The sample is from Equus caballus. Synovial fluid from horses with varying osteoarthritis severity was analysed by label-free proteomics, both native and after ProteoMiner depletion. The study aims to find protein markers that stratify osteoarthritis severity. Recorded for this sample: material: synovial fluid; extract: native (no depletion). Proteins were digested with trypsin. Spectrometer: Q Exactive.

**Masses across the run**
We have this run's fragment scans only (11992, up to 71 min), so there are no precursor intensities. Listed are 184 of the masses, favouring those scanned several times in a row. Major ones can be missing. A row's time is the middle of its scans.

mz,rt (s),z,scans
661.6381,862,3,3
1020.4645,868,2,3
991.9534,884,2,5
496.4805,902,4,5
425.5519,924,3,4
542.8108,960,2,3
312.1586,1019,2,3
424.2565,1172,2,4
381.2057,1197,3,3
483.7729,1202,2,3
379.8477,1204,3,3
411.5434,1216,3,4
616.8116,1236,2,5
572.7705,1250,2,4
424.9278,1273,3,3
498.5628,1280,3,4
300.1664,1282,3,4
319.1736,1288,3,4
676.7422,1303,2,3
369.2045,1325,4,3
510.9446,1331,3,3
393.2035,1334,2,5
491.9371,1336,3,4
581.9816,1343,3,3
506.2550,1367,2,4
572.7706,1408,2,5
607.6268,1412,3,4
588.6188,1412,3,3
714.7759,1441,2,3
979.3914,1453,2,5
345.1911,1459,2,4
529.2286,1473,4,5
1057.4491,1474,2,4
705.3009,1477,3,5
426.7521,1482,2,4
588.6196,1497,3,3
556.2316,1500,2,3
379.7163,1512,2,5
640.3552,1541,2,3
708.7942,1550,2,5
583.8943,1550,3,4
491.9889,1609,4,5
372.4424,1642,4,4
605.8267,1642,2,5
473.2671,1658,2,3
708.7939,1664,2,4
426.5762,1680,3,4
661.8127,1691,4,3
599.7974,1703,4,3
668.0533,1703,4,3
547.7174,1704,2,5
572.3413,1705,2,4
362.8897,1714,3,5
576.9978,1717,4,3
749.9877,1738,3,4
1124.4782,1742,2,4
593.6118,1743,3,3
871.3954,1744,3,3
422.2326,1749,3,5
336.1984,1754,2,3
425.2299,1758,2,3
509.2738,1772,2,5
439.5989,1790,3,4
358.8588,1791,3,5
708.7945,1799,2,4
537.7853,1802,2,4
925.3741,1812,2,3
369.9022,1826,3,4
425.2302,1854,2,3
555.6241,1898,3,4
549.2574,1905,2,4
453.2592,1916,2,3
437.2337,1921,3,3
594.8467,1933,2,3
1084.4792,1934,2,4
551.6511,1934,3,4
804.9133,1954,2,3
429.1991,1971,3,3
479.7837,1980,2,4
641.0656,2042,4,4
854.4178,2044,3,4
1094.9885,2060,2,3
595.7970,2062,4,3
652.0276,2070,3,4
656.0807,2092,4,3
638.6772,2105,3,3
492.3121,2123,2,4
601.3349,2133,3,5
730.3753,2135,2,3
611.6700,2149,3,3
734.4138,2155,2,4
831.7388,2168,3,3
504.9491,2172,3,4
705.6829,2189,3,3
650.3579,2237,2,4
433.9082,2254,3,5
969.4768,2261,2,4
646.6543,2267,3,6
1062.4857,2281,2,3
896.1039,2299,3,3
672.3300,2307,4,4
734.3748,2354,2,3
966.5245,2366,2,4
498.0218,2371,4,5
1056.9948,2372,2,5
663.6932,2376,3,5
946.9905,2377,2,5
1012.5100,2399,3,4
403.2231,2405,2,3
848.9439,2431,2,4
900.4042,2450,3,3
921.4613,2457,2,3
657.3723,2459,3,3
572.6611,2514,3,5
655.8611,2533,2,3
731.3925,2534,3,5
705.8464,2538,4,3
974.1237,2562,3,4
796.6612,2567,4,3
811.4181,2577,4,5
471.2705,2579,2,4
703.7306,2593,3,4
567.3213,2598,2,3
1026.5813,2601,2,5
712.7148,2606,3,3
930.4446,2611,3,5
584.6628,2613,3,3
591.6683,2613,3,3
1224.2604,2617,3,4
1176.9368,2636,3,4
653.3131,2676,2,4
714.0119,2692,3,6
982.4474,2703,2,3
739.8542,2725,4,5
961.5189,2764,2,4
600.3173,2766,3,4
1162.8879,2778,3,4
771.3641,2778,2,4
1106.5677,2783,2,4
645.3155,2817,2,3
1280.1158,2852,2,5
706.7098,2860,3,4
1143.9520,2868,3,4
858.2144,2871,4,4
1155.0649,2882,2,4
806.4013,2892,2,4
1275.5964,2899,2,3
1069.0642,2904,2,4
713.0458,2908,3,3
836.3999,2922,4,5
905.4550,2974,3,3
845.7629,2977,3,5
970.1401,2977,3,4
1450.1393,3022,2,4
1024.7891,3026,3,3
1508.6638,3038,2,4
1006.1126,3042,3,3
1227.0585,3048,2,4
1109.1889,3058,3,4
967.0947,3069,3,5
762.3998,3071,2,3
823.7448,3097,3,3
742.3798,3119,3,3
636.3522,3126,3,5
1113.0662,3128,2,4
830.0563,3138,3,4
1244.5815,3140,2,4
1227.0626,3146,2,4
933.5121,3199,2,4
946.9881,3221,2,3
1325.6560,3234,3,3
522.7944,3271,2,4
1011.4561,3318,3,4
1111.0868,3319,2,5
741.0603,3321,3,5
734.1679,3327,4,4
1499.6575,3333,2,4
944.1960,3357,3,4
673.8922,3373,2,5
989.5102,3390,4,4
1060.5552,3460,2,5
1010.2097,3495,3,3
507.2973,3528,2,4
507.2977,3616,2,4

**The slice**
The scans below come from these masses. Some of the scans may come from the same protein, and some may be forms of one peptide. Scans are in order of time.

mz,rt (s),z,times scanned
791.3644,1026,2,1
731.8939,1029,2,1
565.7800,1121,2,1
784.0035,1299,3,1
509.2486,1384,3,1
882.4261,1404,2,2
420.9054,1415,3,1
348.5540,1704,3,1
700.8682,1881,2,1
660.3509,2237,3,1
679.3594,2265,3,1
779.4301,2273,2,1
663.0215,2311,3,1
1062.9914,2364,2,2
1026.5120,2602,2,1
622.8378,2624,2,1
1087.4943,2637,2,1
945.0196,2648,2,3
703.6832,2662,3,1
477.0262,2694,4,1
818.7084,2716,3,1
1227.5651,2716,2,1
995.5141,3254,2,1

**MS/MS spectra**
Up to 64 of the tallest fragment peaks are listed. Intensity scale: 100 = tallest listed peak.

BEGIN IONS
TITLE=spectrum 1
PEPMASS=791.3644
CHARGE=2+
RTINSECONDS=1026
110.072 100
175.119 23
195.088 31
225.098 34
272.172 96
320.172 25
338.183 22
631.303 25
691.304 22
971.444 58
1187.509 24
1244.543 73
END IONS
Proposed sequence: LSHGSEPQDETEPR
Reliability: near certain, 99%
Matched peaks:
175.119	y1
272.172	y2
631.303	y5
971.444	y8
1187.509	y10
1244.543	y11
691.304	y12^2+
338.183	b3
320.172	b3-18
195.088	HG internal
225.098	SH internal
110.072	immonium H

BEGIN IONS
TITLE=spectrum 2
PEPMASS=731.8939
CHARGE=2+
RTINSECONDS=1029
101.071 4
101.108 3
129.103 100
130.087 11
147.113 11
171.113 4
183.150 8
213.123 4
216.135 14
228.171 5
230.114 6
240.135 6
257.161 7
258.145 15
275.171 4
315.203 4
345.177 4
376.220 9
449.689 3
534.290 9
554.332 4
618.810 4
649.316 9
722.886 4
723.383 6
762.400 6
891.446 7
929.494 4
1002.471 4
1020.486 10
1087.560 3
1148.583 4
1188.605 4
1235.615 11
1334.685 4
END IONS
Proposed sequence: KVSKEEIDSATQK
Reliability: near certain, 99%
Matched peaks:
147.113	y1
275.171	y2
376.220	y3
534.290	y5
649.316	y6
762.400	y7
891.446	y8
1020.486	y9
1148.583	y10
1235.615	y11
1334.685	y12
228.171	b2
315.203	b3
929.494	b8
1087.560	b10
1188.605	b11
129.103	y1-18
130.087	y1-17
257.161	y2-18
258.145	y2-17
1002.471	y9-18
554.332	b5-18
101.108	a1
722.886	parent-18^2+
723.383	parent-17^2+
216.135	SK internal
230.114	TQ internal
345.177	SKE internal
101.071	immonium Q

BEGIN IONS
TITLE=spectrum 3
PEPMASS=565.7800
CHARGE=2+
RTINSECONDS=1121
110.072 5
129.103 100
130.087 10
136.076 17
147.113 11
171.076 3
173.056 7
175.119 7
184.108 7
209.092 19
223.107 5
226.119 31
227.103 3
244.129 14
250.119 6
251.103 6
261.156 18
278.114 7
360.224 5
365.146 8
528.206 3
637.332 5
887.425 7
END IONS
Proposed sequence: DKSYNYVNK
Reliability: near certain, 99%
Matched peaks:
147.113	y1
261.156	y2
360.224	y3
637.332	y5
887.425	y7
244.129	b2
129.103	y1-18
130.087	y1-17
226.119	b2-18
227.103	b2-17
365.146	SYN internal
528.206	SYNY internal
136.076	immonium Y

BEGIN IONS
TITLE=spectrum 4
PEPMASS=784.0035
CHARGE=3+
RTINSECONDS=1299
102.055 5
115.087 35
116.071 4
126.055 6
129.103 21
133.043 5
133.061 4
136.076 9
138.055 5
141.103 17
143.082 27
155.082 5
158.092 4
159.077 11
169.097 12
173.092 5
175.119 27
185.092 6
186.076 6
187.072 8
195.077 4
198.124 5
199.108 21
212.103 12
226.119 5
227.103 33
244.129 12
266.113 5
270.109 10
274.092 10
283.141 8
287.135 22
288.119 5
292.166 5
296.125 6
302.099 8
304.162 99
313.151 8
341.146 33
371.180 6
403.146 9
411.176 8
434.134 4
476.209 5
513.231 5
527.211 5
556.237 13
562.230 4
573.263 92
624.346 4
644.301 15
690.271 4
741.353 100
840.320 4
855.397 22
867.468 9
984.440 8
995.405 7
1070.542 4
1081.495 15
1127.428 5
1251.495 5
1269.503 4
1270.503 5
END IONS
Proposed sequence: AATGEDYKADC[+57.0215]SPENPAPGDER
Reliability: near certain, 99%
Matched peaks:
175.119	y1
304.162	y2
476.209	y4
573.263	y5
287.135	y5^2+
644.301	y6
741.353	y7
371.180	y7^2+
855.397	y8
984.440	y9
1081.495	y10
143.082	b2
244.129	b3
1269.503	b12
158.092	y1-17
556.237	y5-17
226.119	b3-18
283.141	b4-18
527.211	b6-18
690.271	b7-18
1251.495	b12-18
115.087	a2
141.103	PA-28 internal
155.082	PG internal
159.077	TG internal
169.097	PA internal
173.092	AT internal
185.092	SP internal
187.072	GE internal
199.108	PE-28 internal
212.103	NP internal
227.103	PE internal
270.109	PGD internal
288.119	TGE internal
292.166	YK internal
302.099	GED internal
341.146	PEN internal
403.146	TGED internal
434.134	ADC[+57.0215]S internal
102.055	immonium E
133.043	immonium C(cam)
136.076	immonium Y
1270.503	b12 13C

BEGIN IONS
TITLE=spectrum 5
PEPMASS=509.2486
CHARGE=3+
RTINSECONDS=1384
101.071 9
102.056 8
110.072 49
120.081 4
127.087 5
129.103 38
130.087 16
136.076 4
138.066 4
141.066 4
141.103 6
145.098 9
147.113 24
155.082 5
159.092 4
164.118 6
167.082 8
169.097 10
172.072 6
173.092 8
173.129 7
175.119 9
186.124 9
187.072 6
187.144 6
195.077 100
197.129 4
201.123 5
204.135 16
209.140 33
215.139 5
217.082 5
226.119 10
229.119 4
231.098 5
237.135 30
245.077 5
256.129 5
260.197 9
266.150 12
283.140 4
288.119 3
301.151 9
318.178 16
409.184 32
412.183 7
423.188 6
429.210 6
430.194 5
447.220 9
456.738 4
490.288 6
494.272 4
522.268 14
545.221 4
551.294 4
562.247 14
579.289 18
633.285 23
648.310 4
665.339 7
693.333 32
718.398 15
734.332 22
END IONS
Proposed sequence: HVGDLGNVTADENGK
Reliability: near certain, 99%
Matched peaks:
147.113	y1
204.135	y2
318.178	y3
447.220	y4
562.247	y5
633.285	y6
734.332	y7
237.135	b2
409.184	b4
522.268	b5
579.289	b6
693.333	b7
129.103	y1-18
130.087	y1-17
186.124	y2-18
301.151	y3-17
429.210	y4-18
430.194	y4-17
545.221	y5-17
209.140	a2
494.272	a5
551.294	a6
665.339	a7
145.098	TA-28 internal
155.082	TA-18 internal
172.072	GN internal
173.092	TA internal
173.129	VT-28 internal
187.072	AD internal
201.123	VT internal
217.082	DE-28 internal
229.119	DL internal
245.077	DE internal
288.119	TAD internal
102.056	immonium E
110.072	immonium H

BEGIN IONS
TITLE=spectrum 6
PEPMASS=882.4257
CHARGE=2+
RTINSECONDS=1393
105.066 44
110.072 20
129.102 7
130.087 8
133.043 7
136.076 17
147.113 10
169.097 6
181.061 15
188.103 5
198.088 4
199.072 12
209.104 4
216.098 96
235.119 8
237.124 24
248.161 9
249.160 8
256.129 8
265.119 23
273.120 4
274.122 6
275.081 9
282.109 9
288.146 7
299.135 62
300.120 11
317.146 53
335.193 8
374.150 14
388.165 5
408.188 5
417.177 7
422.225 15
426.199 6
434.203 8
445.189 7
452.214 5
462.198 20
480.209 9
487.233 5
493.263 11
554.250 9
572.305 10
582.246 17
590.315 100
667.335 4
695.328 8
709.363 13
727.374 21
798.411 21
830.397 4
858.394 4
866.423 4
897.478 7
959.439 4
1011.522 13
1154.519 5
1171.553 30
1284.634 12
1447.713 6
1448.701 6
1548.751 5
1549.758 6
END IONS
Proposed sequence: SQTYIC[+57.0215]NVAHPASSTK
Reliability: near certain, 99%
Matched peaks:
147.113	y1
248.161	y2
335.193	y3
422.225	y4
493.263	y5
590.315	y6
727.374	y7
798.411	y8
897.478	y9
1011.522	y10
1171.553	y11
1284.634	y12
1447.713	y13
1548.751	y14
216.098	b2
317.146	b3
480.209	b4
129.102	y1-18
130.087	y1-17
572.305	y6-18
709.363	y7-18
1154.519	y11-17
830.397	y15-17^2+
198.088	b2-18
199.072	b2-17
299.135	b3-18
300.120	b3-17
462.198	b4-18
188.103	a2
452.214	a4
169.097	PA internal
209.104	AH internal
235.119	HP internal
237.124	TY-28 internal
256.129	PAS internal
265.119	TY internal
274.122	IC[+57.0215] internal
275.081	C[+57.0215]N internal
374.150	C[+57.0215]NV internal
388.165	IC[+57.0215]N internal
445.189	C[+57.0215]NVA internal
487.233	IC[+57.0215]NV internal
110.072	immonium H
133.043	immonium C(cam)
136.076	immonium Y
1549.758	y14 13C

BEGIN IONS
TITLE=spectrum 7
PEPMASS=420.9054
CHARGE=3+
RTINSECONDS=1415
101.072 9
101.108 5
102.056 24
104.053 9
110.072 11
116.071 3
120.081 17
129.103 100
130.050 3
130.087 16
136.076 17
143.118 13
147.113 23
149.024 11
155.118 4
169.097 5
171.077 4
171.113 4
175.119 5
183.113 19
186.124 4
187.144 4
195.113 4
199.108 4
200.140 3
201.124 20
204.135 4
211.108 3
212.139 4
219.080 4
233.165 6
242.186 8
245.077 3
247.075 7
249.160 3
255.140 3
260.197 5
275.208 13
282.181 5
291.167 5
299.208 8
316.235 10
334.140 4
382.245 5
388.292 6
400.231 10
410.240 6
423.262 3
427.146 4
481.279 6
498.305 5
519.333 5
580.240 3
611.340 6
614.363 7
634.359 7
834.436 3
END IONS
Proposed sequence: KGIQAEDMLKK
Reliability: near certain, 99%
Matched peaks:
147.113	y1
275.208	y2
388.292	y3
519.333	y4
634.359	y5
834.436	y7
186.124	b2
299.208	b3
498.305	b5
129.103	y1-18
130.087	y1-17
169.097	b2-17
282.181	b3-17
410.240	b4-17
481.279	b5-17
101.108	a1
101.072	immonium Q
102.056	immonium E
104.053	immonium M

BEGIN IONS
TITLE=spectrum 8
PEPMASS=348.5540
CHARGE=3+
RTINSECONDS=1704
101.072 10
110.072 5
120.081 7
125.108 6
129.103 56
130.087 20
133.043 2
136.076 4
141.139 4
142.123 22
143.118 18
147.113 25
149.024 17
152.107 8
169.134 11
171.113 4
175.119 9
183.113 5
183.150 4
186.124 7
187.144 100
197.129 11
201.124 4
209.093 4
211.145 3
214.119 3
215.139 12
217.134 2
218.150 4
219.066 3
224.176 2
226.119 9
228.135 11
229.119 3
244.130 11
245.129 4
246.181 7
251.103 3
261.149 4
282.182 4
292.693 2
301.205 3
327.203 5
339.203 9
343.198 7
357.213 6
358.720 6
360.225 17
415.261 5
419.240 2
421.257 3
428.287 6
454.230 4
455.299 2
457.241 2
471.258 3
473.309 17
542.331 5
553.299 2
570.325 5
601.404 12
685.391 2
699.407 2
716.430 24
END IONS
Proposed sequence: LTLDKLNVK
Reliability: near certain, 99%
Matched peaks:
147.113	y1
246.181	y2
360.225	y3
473.309	y4
601.404	y5
301.205	y5^2+
716.430	y6
358.720	y6^2+
415.261	y7^2+
215.139	b2
129.103	y1-18
130.087	y1-17
343.198	y3-17
455.299	y4-18
292.693	y5-17^2+
699.407	y6-17
197.129	b2-18
187.144	a2
186.124	NV-28 internal
201.124	LD-28 internal
214.119	NV internal
228.135	LN internal
229.119	LD internal
244.130	DK internal
327.203	LNV internal
357.213	LDK internal
471.258	DKLN internal

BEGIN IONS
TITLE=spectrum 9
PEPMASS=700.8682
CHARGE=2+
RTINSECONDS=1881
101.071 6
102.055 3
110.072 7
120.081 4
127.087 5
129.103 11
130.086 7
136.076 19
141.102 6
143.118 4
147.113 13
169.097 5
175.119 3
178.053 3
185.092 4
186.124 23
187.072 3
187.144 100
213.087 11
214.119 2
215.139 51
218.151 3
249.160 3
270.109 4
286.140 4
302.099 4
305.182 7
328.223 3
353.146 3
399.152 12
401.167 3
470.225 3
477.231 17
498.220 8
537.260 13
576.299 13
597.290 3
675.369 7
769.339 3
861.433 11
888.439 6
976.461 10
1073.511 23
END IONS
Proposed sequence: TILPDGEVVGDSAK
Reliability: near certain, 99%
Matched peaks:
147.113	y1
218.151	y2
305.182	y3
477.231	y5
576.299	y6
675.369	y7
861.433	y9
976.461	y10
1073.511	y11
537.260	y11^2+
215.139	b2
328.223	b3
129.103	y1-18
130.086	y1-17
187.144	a2
185.092	PD-28 internal
187.072	GE internal
213.087	PD internal
270.109	PDG internal
286.140	GEV internal
302.099	DGE internal
399.152	PDGE internal
401.167	DGEV internal
498.220	PDGEV internal
597.290	PDGEVV internal
102.055	immonium E

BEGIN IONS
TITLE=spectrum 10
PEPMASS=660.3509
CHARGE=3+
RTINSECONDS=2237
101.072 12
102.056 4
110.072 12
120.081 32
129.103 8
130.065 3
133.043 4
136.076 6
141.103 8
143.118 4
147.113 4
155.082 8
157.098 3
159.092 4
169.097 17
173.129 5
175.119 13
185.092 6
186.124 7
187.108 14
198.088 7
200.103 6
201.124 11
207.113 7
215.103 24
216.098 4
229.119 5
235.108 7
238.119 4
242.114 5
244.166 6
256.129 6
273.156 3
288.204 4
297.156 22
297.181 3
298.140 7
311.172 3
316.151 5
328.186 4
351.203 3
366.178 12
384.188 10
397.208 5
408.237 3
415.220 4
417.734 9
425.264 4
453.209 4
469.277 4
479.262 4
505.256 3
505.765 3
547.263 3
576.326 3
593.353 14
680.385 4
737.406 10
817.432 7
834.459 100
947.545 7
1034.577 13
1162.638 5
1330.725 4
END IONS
Proposed sequence: VDLSFSPAQSLPGSPAHLR
Reliability: near certain, 99%
Matched peaks:
175.119	y1
288.204	y2
425.264	y3
593.353	y5
297.181	y5^2+
680.385	y6
737.406	y7
834.459	y8
417.734	y8^2+
947.545	y9
1034.577	y10
1162.638	y11
1330.725	y13
215.103	b2
328.186	b3
415.220	b4
408.237	y3-17
576.326	y5-17
817.432	y8-17
397.208	b4-18
187.108	a2
141.103	PA-28 internal
155.082	PG internal
157.098	SP-28 internal
169.097	PA internal
173.129	LS-28 internal
185.092	SP internal
198.088	QS-18 internal
200.103	AQ internal
201.124	LS internal
207.113	SF-28 internal
216.098	QS internal
229.119	DL internal
235.108	SF internal
238.119	SPA-18 internal
242.114	PGS internal
256.129	SPA internal
297.156	PAQ internal
298.140	DLS-18 internal
316.151	DLS internal
384.188	SPAQ internal
547.263	PGSPAH internal
101.072	immonium Q
110.072	immonium H
120.081	immonium F

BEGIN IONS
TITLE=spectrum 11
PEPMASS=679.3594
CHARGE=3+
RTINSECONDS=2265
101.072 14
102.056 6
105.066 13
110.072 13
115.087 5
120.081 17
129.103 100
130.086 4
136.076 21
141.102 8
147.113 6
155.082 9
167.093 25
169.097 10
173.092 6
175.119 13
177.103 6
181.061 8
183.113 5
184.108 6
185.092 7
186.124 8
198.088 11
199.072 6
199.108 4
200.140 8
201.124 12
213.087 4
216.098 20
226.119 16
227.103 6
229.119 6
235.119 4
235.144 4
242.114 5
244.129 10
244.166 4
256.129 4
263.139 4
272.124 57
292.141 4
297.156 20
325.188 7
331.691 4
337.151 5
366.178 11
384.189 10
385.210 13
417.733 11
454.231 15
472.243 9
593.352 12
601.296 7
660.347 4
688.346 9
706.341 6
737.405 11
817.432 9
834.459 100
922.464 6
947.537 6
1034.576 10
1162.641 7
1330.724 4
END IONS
Relative to scan 10, this peptide measures about 57.03 Da heavier. The peaks in common include that scan's y5, y7, y8, y8^2+, y9, y10, y11 and y13. Shifted by that mass: that scan's b2 to 272.124, b3 to 385.210, b4 to 472.243.
Proposed sequence: [+57.0215]-VDLSFSPAQSLPGSPAHLR
Reliability: likely, 70%
Matched peaks:
175.119	y1
593.352	y5
737.405	y7
834.459	y8
417.733	y8^2+
947.537	y9
1034.576	y10
1162.641	y11
1330.724	y13
272.124	b2
385.210	b3
472.243	b4
706.341	b6
331.691	y6-18^2+
817.432	y8-17
454.231	b4-18
601.296	b5-18
922.464	b18-18^2+
129.103	a1
244.129	a2
141.102	PA-28 internal
155.082	PG internal
169.097	PA internal
183.113	LS-18 internal
185.092	SP internal
198.088	QS-18 internal
201.124	LS internal
216.098	QS internal
229.119	DL internal
242.114	PGS internal
256.129	SPA internal
297.156	PAQ internal
384.189	SPAQ internal
101.072	immonium Q
110.072	immonium H
120.081	immonium F

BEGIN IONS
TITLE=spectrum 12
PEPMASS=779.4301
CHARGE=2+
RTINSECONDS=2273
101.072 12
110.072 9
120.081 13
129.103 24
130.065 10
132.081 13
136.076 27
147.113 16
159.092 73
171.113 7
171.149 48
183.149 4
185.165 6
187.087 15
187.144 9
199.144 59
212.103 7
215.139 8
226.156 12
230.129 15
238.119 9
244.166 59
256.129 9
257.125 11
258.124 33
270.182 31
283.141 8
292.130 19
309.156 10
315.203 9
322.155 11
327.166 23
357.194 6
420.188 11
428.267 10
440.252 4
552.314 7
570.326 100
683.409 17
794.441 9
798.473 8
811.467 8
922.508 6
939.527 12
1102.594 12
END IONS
Proposed sequence: VVAWYQQIPGTAPK
Reliability: near certain, 99%
Matched peaks:
147.113	y1
244.166	y2
315.203	y3
570.326	y6
683.409	y7
811.467	y8
939.527	y9
1102.594	y10
199.144	b2
270.182	b3
129.103	y1-18
226.156	y2-18
552.314	y6-18
794.441	y8-17
922.508	y9-17
171.149	a2
171.113	VA internal
230.129	AW-28 internal
238.119	PGT-18 internal
256.129	PGT internal
257.125	QQ internal
258.124	AW internal
292.130	YQ internal
327.166	PGTA internal
357.194	VAW internal
420.188	YQQ internal
101.072	immonium Q
136.076	immonium Y
159.092	immonium W

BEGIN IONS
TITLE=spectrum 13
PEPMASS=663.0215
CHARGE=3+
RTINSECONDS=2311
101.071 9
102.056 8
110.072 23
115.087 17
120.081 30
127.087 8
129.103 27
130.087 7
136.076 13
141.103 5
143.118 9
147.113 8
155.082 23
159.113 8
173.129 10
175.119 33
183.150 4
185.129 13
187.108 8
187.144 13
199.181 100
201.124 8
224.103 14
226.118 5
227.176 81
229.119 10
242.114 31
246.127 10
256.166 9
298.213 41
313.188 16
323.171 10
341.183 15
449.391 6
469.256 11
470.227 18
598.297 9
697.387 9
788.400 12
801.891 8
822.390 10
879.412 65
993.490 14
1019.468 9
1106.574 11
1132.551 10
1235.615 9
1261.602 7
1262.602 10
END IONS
Proposed sequence: LLAAPGSVELRGSHEFFR with an M+1 precursor
Reliability: likely, 75%
Matched peaks:
175.119	y1
469.256	y3
598.297	y4
822.390	y6
879.412	y7
227.176	b2
298.213	b3
199.181	a2
127.087	PG-28 internal
155.082	PG internal
159.113	SV-28 internal
185.129	LA internal
187.108	SV internal
201.124	VE-28 internal
224.103	PGS-18 internal
226.118	APG internal
229.119	VE internal
242.114	PGS internal
256.166	LAA internal
341.183	PGSV internal
470.227	PGSVE internal
102.056	immonium E
110.072	immonium H
120.081	immonium F

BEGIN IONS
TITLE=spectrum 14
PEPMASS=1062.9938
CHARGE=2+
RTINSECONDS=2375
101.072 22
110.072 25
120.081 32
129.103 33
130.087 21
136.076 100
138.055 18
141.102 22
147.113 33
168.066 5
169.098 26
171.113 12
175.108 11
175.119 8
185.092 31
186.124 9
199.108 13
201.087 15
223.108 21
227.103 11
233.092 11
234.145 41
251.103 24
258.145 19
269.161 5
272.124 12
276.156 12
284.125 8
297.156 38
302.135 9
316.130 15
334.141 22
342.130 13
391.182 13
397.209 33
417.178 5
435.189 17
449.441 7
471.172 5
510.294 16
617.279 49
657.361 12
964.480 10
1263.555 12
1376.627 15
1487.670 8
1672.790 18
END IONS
Proposed sequence: YSTTPAQLD[-18.0106]SDGSYFLYSK
Reliability: toss-up, 40%
Alternatives: YSTTPAQLDSD[-18.0106]GSYFLYSK, long shot, 35%; YSTTPAQLDS[-18.0106]DGSYFLYSK, long shot, 15%
Matched peaks for the first candidate:
147.113	y1
234.145	y2
397.209	y3
510.294	y4
657.361	y5
964.480	y8
1263.555	y11
1376.627	y12
1672.790	y15
251.103	b2
129.103	y1-18
130.087	y1-17
1487.670	y13-17
233.092	b2-18
334.141	b3-18
435.189	b4-18
223.108	a2
141.102	PA-28 internal
169.098	PA internal
171.113	TP-28 internal
199.108	TP internal
297.156	PAQ internal
101.072	immonium Q
120.081	immonium F
136.076	immonium Y

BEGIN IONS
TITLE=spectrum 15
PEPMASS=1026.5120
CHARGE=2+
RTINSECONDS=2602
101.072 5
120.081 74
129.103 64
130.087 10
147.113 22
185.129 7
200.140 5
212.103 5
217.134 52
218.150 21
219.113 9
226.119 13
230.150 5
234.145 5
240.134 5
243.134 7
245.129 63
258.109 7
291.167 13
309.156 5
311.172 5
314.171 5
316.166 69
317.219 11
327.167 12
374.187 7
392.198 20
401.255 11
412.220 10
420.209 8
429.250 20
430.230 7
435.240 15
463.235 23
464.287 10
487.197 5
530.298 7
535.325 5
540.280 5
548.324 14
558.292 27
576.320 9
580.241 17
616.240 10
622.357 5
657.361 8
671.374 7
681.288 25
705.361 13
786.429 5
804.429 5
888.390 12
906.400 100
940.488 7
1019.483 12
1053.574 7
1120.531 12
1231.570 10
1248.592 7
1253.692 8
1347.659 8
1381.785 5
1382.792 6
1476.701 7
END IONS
Proposed sequence: FPFALEVQTLPQTC[+57.0215]EGSK
Reliability: near certain, 99%
Matched peaks:
147.113	y1
234.145	y2
291.167	y3
420.209	y4
580.241	y5
681.288	y6
906.400	y8
1019.483	y9
1120.531	y10
1248.592	y11
1347.659	y12
1476.701	y13
245.129	b2
392.198	b3
463.235	b4
576.320	b5
705.361	b6
804.429	b7
129.103	y1-18
130.087	y1-17
888.390	y8-18
1231.570	y11-17
374.187	b3-18
217.134	a2
435.240	a4
548.324	a5
185.129	AL internal
219.113	FA internal
226.119	PQ internal
243.134	LE internal
309.156	PQT-18 internal
314.171	ALE internal
316.166	PFA internal
327.167	PQT internal
429.250	PFAL internal
487.197	PQTC[+57.0215] internal
616.240	PQTC[+57.0215]E internal
657.361	PFALEV internal
101.072	immonium Q
120.081	immonium F
Probably co-isolated: ATKEQLKTVLGNFSAFVAK, 2+, precursor 1026.58. Ions: y2 218.150, y3 317.219, b4 430.230, y4 464.287, y5 535.325, b5 558.292, y6 622.357, b6 671.374, y9 940.488, y10 1053.574, y12 1253.692, y13 1381.785

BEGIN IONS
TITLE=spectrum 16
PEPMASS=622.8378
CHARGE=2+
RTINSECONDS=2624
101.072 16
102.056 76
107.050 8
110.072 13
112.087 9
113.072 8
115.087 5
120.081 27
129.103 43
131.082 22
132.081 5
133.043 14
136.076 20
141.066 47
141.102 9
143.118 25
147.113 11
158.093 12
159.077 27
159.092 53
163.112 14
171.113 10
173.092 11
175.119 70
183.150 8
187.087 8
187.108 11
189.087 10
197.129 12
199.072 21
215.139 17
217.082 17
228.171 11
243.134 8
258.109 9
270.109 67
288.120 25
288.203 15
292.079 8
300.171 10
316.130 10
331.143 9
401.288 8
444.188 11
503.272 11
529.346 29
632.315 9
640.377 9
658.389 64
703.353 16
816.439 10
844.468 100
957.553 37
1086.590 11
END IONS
Proposed sequence: ASELWEQILR
Reliability: near certain, 99%
Matched peaks:
175.119	y1
288.203	y2
401.288	y3
529.346	y4
658.389	y5
844.468	y6
957.553	y7
1086.590	y8
159.077	b2
288.120	b3
158.093	y1-17
640.377	y5-18
141.066	b2-18
270.109	b3-18
131.082	a2
189.087	SE-28 internal
199.072	SE-18 internal
215.139	EL-28 internal
217.082	SE internal
243.134	EL internal
258.109	EQ internal
300.171	LW internal
316.130	WE internal
444.188	WEQ internal
101.072	immonium Q
102.056	immonium E
112.087	immonium R-17
159.092	immonium W

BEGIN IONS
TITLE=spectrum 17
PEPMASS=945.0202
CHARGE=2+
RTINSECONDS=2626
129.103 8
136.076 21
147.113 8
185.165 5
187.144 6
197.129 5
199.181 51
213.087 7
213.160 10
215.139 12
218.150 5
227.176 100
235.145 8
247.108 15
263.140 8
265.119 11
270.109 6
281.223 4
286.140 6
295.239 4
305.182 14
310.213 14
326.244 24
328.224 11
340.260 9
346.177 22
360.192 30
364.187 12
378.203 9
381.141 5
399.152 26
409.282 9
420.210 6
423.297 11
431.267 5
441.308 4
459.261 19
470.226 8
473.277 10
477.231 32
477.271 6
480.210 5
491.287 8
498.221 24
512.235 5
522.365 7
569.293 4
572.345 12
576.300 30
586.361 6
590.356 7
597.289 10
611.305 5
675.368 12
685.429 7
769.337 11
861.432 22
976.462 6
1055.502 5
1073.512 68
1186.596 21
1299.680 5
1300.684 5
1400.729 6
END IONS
Compared with scan 9, this peptide measures about 488.30 Da heavier. Recurring here: scan 9's y2, y3, y5, y6, y7, y9, y10 and y11.
Proposed sequence: LLVYTILPDGEVVGDSAK
Reliability: near certain, 99%
Matched peaks:
147.113	y1
218.150	y2
305.182	y3
420.210	y4
477.231	y5
576.300	y6
675.368	y7
861.432	y9
976.462	y10
1073.512	y11
1186.596	y12
1299.680	y13
1400.729	y14
227.176	b2
326.244	b3
590.356	b5
129.103	y1-18
1055.502	y11-18
572.345	b5-18
685.429	b6-18
199.181	a2
185.165	LV-28 internal
187.144	TI-28 internal
197.129	TI-18 internal
213.087	PD internal
213.160	LV internal
215.139	TI internal
235.145	VY-28 internal
247.108	YT-18 internal
263.140	VY internal
265.119	YT internal
270.109	PDG internal
286.140	GEV internal
310.213	TIL-18 internal
328.224	TIL internal
346.177	VYT-18 internal
360.192	YTI-18 internal
364.187	VYT internal
378.203	YTI internal
399.152	PDGE internal
477.271	LVYT internal
491.287	YTIL internal
498.221	PDGEV internal
597.289	PDGEVV internal
136.076	immonium Y
1300.684	y13 13C

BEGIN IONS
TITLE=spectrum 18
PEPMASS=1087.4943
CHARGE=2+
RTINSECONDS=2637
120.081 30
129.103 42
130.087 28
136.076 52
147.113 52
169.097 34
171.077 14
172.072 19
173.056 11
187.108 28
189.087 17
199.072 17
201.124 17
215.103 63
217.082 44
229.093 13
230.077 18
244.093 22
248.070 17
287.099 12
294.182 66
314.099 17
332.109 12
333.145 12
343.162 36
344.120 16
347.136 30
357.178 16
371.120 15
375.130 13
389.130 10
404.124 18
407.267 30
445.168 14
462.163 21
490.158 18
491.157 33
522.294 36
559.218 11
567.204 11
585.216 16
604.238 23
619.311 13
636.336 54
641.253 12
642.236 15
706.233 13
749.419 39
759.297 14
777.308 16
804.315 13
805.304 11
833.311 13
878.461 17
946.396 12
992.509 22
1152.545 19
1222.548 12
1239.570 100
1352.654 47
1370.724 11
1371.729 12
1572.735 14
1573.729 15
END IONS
Proposed sequence: VDTDGNGYISC[+57.0215]NELNDLFK
Reliability: near certain, 99%
Matched peaks:
147.113	y1
294.182	y2
407.267	y3
522.294	y4
636.336	y5
749.419	y6
878.461	y7
992.509	y8
1152.545	y9
1239.570	y10
1352.654	y11
1572.735	y13
215.103	b2
129.103	y1-18
130.087	y1-17
619.311	y5-17
1222.548	y10-17
585.216	b6-17
641.253	b7-18
642.236	b7-17
804.315	b8-18
805.304	b8-17
187.108	a2
172.072	GN internal
173.056	DG internal
189.087	DT-28 internal
199.072	DT-18 internal
201.124	IS internal
217.082	DT internal
229.093	GNG internal
230.077	ND internal
244.093	NE internal
248.070	SC[+57.0215] internal
287.099	DGN internal
314.099	DTD-18 internal
332.109	DTD internal
343.162	LND internal
344.120	DGNG internal
357.178	NEL internal
389.130	DTDG internal
404.124	C[+57.0215]NE internal
491.157	SC[+57.0215]NE internal
120.081	immonium F
136.076	immonium Y
1573.729	y13 13C

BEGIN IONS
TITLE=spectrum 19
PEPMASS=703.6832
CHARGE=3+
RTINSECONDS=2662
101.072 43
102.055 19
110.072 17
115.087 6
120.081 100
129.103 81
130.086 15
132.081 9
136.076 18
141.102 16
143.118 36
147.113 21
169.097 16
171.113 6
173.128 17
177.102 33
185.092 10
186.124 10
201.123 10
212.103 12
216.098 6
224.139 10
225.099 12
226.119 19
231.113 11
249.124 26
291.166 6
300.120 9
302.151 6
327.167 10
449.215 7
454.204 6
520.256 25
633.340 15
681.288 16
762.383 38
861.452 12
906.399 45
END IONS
Against scan 15, the neutral mass is about 57.02 Da heavier. Recurring here: scan 15's y1, y3, y6 and y8. Moved by the same mass: scan 15's b2 to 302.151, b3 to 449.215, b4 to 520.256, b5 to 633.340, b6 to 762.383.
Proposed sequence: [+57.0215]-FPFALEVQTLPQTC[+57.0215]EGSK
Reliability: likely, 75%
Matched peaks:
147.113	y1
291.166	y3
681.288	y6
906.399	y8
302.151	b2
449.215	b3
520.256	b4
633.340	b5
762.383	b6
861.452	b7
129.103	y1-18
130.086	y1-17
177.102	a1
226.119	PQ internal
327.167	PQT internal
101.072	immonium Q
102.055	immonium E
120.081	immonium F

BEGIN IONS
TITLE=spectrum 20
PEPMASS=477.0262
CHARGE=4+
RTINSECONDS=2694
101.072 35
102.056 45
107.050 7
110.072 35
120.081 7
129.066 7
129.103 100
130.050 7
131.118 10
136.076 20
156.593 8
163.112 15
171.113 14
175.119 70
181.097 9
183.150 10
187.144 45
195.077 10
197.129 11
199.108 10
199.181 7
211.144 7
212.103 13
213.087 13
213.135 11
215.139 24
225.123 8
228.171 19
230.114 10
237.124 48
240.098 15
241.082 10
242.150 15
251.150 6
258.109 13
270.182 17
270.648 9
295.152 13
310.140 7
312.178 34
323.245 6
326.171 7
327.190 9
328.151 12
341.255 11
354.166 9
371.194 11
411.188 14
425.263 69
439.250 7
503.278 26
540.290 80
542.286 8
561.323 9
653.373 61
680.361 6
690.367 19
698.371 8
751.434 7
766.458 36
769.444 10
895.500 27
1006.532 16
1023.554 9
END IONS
Proposed sequence: VKLPTETLQELLDLHR
Reliability: near certain, 99%
Matched peaks:
175.119	y1
312.178	y2
156.593	y2^2+
425.263	y3
213.135	y3^2+
540.290	y4
270.648	y4^2+
653.373	y5
327.190	y5^2+
766.458	y6
895.500	y7
1023.554	y8
228.171	b2
341.255	b3
270.182	b5^2+
769.444	b7
295.152	y2-17
439.250	y7-18^2+
1006.532	y8-17
503.278	y8-18^2+
211.144	b2-17
323.245	b3-18
751.434	b7-18
171.113	PT-28 internal
181.097	PT-18 internal
187.144	TL-28 internal
197.129	TL-18 internal
199.108	PT internal
215.139	TL internal
230.114	QE-28 internal
240.098	QE-18 internal
242.150	LQ internal
251.150	LH internal
258.109	QE internal
310.140	PTE-18 internal
328.151	PTE internal
371.194	LQE internal
542.286	PTETL internal
101.072	immonium Q
102.056	immonium E
110.072	immonium H

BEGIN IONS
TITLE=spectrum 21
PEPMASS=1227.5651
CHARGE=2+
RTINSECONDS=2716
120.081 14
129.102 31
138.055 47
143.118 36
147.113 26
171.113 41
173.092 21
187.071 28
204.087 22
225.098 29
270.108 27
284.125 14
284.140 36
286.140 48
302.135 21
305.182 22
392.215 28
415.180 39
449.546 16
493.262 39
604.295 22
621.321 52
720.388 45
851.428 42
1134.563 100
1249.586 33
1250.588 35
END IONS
Proposed sequence: GLDATEAGEDFVDPWMVQTSSAK
Reliability: near certain, 99%
Matched peaks:
147.113	y1
305.182	y3
392.215	y4
493.262	y5
621.321	y6
720.388	y7
851.428	y8
1134.563	y10
1249.586	y11
171.113	b2
286.140	b3
129.102	y1-18
604.295	y6-17
143.118	a2
173.092	AT internal
187.071	DA internal
284.125	ATE-18 internal
284.140	PW internal
302.135	ATE internal
415.180	PWM internal
120.081	immonium F
1250.588	y11 13C

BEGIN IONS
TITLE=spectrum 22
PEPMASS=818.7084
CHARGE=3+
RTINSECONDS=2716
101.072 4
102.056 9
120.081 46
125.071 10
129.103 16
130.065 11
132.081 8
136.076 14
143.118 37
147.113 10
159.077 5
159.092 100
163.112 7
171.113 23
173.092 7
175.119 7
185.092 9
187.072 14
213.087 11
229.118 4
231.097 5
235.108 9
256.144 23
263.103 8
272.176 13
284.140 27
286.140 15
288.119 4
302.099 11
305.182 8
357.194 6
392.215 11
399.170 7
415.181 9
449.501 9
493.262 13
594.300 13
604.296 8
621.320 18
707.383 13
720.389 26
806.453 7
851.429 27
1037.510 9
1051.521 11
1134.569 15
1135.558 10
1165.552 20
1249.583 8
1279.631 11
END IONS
The same neutral mass as scan 21, in a different charge state and at about the same time. The peaks in common include that scan's y3, y4, y5, y6, y7, y8, y10 and y11.
Proposed sequence: GLDATEAGEDFVDPWMVQTSSAK
Reliability: near certain, 99%
Matched peaks:
147.113	y1
305.182	y3
392.215	y4
493.262	y5
621.320	y6
720.389	y7
851.429	y8
1037.510	y9
1134.569	y10
1249.583	y11
171.113	b2
286.140	b3
129.103	y1-18
604.296	y6-17
143.118	a2
159.077	SA internal
173.092	AT internal
185.092	DP-28 internal
187.072	DA internal
213.087	DP internal
229.118	LD internal
231.097	TE internal
235.108	DF-28 internal
256.144	PW-28 internal
263.103	DF internal
284.140	PW internal
288.119	DAT internal
302.099	GED internal
399.170	DPW internal
415.181	PWM internal
101.072	immonium Q
102.056	immonium E
120.081	immonium F
159.092	immonium W

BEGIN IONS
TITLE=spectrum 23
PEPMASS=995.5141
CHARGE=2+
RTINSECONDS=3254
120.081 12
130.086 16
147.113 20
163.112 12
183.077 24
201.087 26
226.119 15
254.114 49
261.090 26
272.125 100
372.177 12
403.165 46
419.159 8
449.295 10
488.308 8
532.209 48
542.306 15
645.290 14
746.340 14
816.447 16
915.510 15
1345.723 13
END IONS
Proposed sequence: [+42.0106]-ASAMELTSEIVAQEELVK
Reliability: near certain, 99%
Matched peaks:
147.113	y1
488.308	y4
816.447	y7
915.510	y8
1345.723	y12
201.087	b2
272.125	b3
403.165	b4
532.209	b5
645.290	b6
746.340	b7
130.086	y1-17
183.077	b2-18
254.114	b3-18
261.090	ME internal
372.177	EEL internal
419.159	SAME internal

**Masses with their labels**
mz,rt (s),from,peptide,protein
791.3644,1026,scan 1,LSHGSEPQDETEPR,LSP1
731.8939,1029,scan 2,KVSKEEIDSATQK,WARS1
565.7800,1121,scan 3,DKSYNYVNK,NPC2
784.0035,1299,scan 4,AATGEDYKADC[+57.0215]SPENPAPGDER,WARS1
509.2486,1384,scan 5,HVGDLGNVTADENGK,SOD1
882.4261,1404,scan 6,SQTYIC[+57.0215]NVAHPASSTK,IGHM
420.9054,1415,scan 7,KGIQAEDMLKK,GBP1
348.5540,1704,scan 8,LTLDKLNVK,PGK1
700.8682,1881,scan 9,TILPDGEVVGDSAK,A2M
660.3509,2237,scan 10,VDLSFSPAQSLPGSPAHLR,A2M
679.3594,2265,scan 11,[+57.0215]-VDLSFSPAQSLPGSPAHLR (uncertain),"A2M, if the peptide is right"
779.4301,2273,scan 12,VVAWYQQIPGTAPK,a variant or close relative of IGL
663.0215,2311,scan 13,LLAAPGSVELRGSHEFFR with an M+1 precursor (uncertain),"A2M, if the peptide is right"
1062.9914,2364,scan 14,YSTTPAQLD[-18.0106]SDGSYFLYSK (site uncertain),IGHM
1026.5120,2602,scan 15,FPFALEVQTLPQTC[+57.0215]EGSK,A2M
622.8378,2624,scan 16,ASELWEQILR,TTC38
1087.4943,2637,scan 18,VDTDGNGYISC[+57.0215]NELNDLFK,LCP1
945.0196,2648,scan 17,LLVYTILPDGEVVGDSAK,A2M
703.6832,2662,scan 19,[+57.0215]-FPFALEVQTLPQTC[+57.0215]EGSK (uncertain),"A2M, if the peptide is right"
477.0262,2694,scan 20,VKLPTETLQELLDLHR,GBP1
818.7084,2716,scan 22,GLDATEAGEDFVDPWMVQTSSAK,WARS1
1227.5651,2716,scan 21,GLDATEAGEDFVDPWMVQTSSAK,WARS1
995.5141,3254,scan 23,[+42.0106]-ASAMELTSEIVAQEELVK,WARS1

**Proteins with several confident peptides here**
- Scans 2, 4, 21, 22 and 23: 4 peptides of Tryptophan--tRNA ligase, cytoplasmic (WARS1, A0A9L0R368). These scans cover residues 2-19, 25-37 and 47-91 of its 466 residues.
- Scans 6 and 14: 2 peptides of Immunoglobulin heavy constant mu (IGHM, A0A5F5PLA4). These scans cover residues 208-223 and 400-418 of its 525 residues.
- Scans 7 and 20: 2 peptides of Guanylate binding protein 1 (GBP1, F7D8W6). These scans cover residues 341-356 and 451-461 of its 594 residues.
- Scans 9, 10, 15 and 17: 4 peptides of Alpha-2-macroglobulin (A2M, F6RI47). These scans cover residues 540-557, 568-586 and 1341-1358 of its 1476 residues. Scans 11, 13 and 19 may belong here too.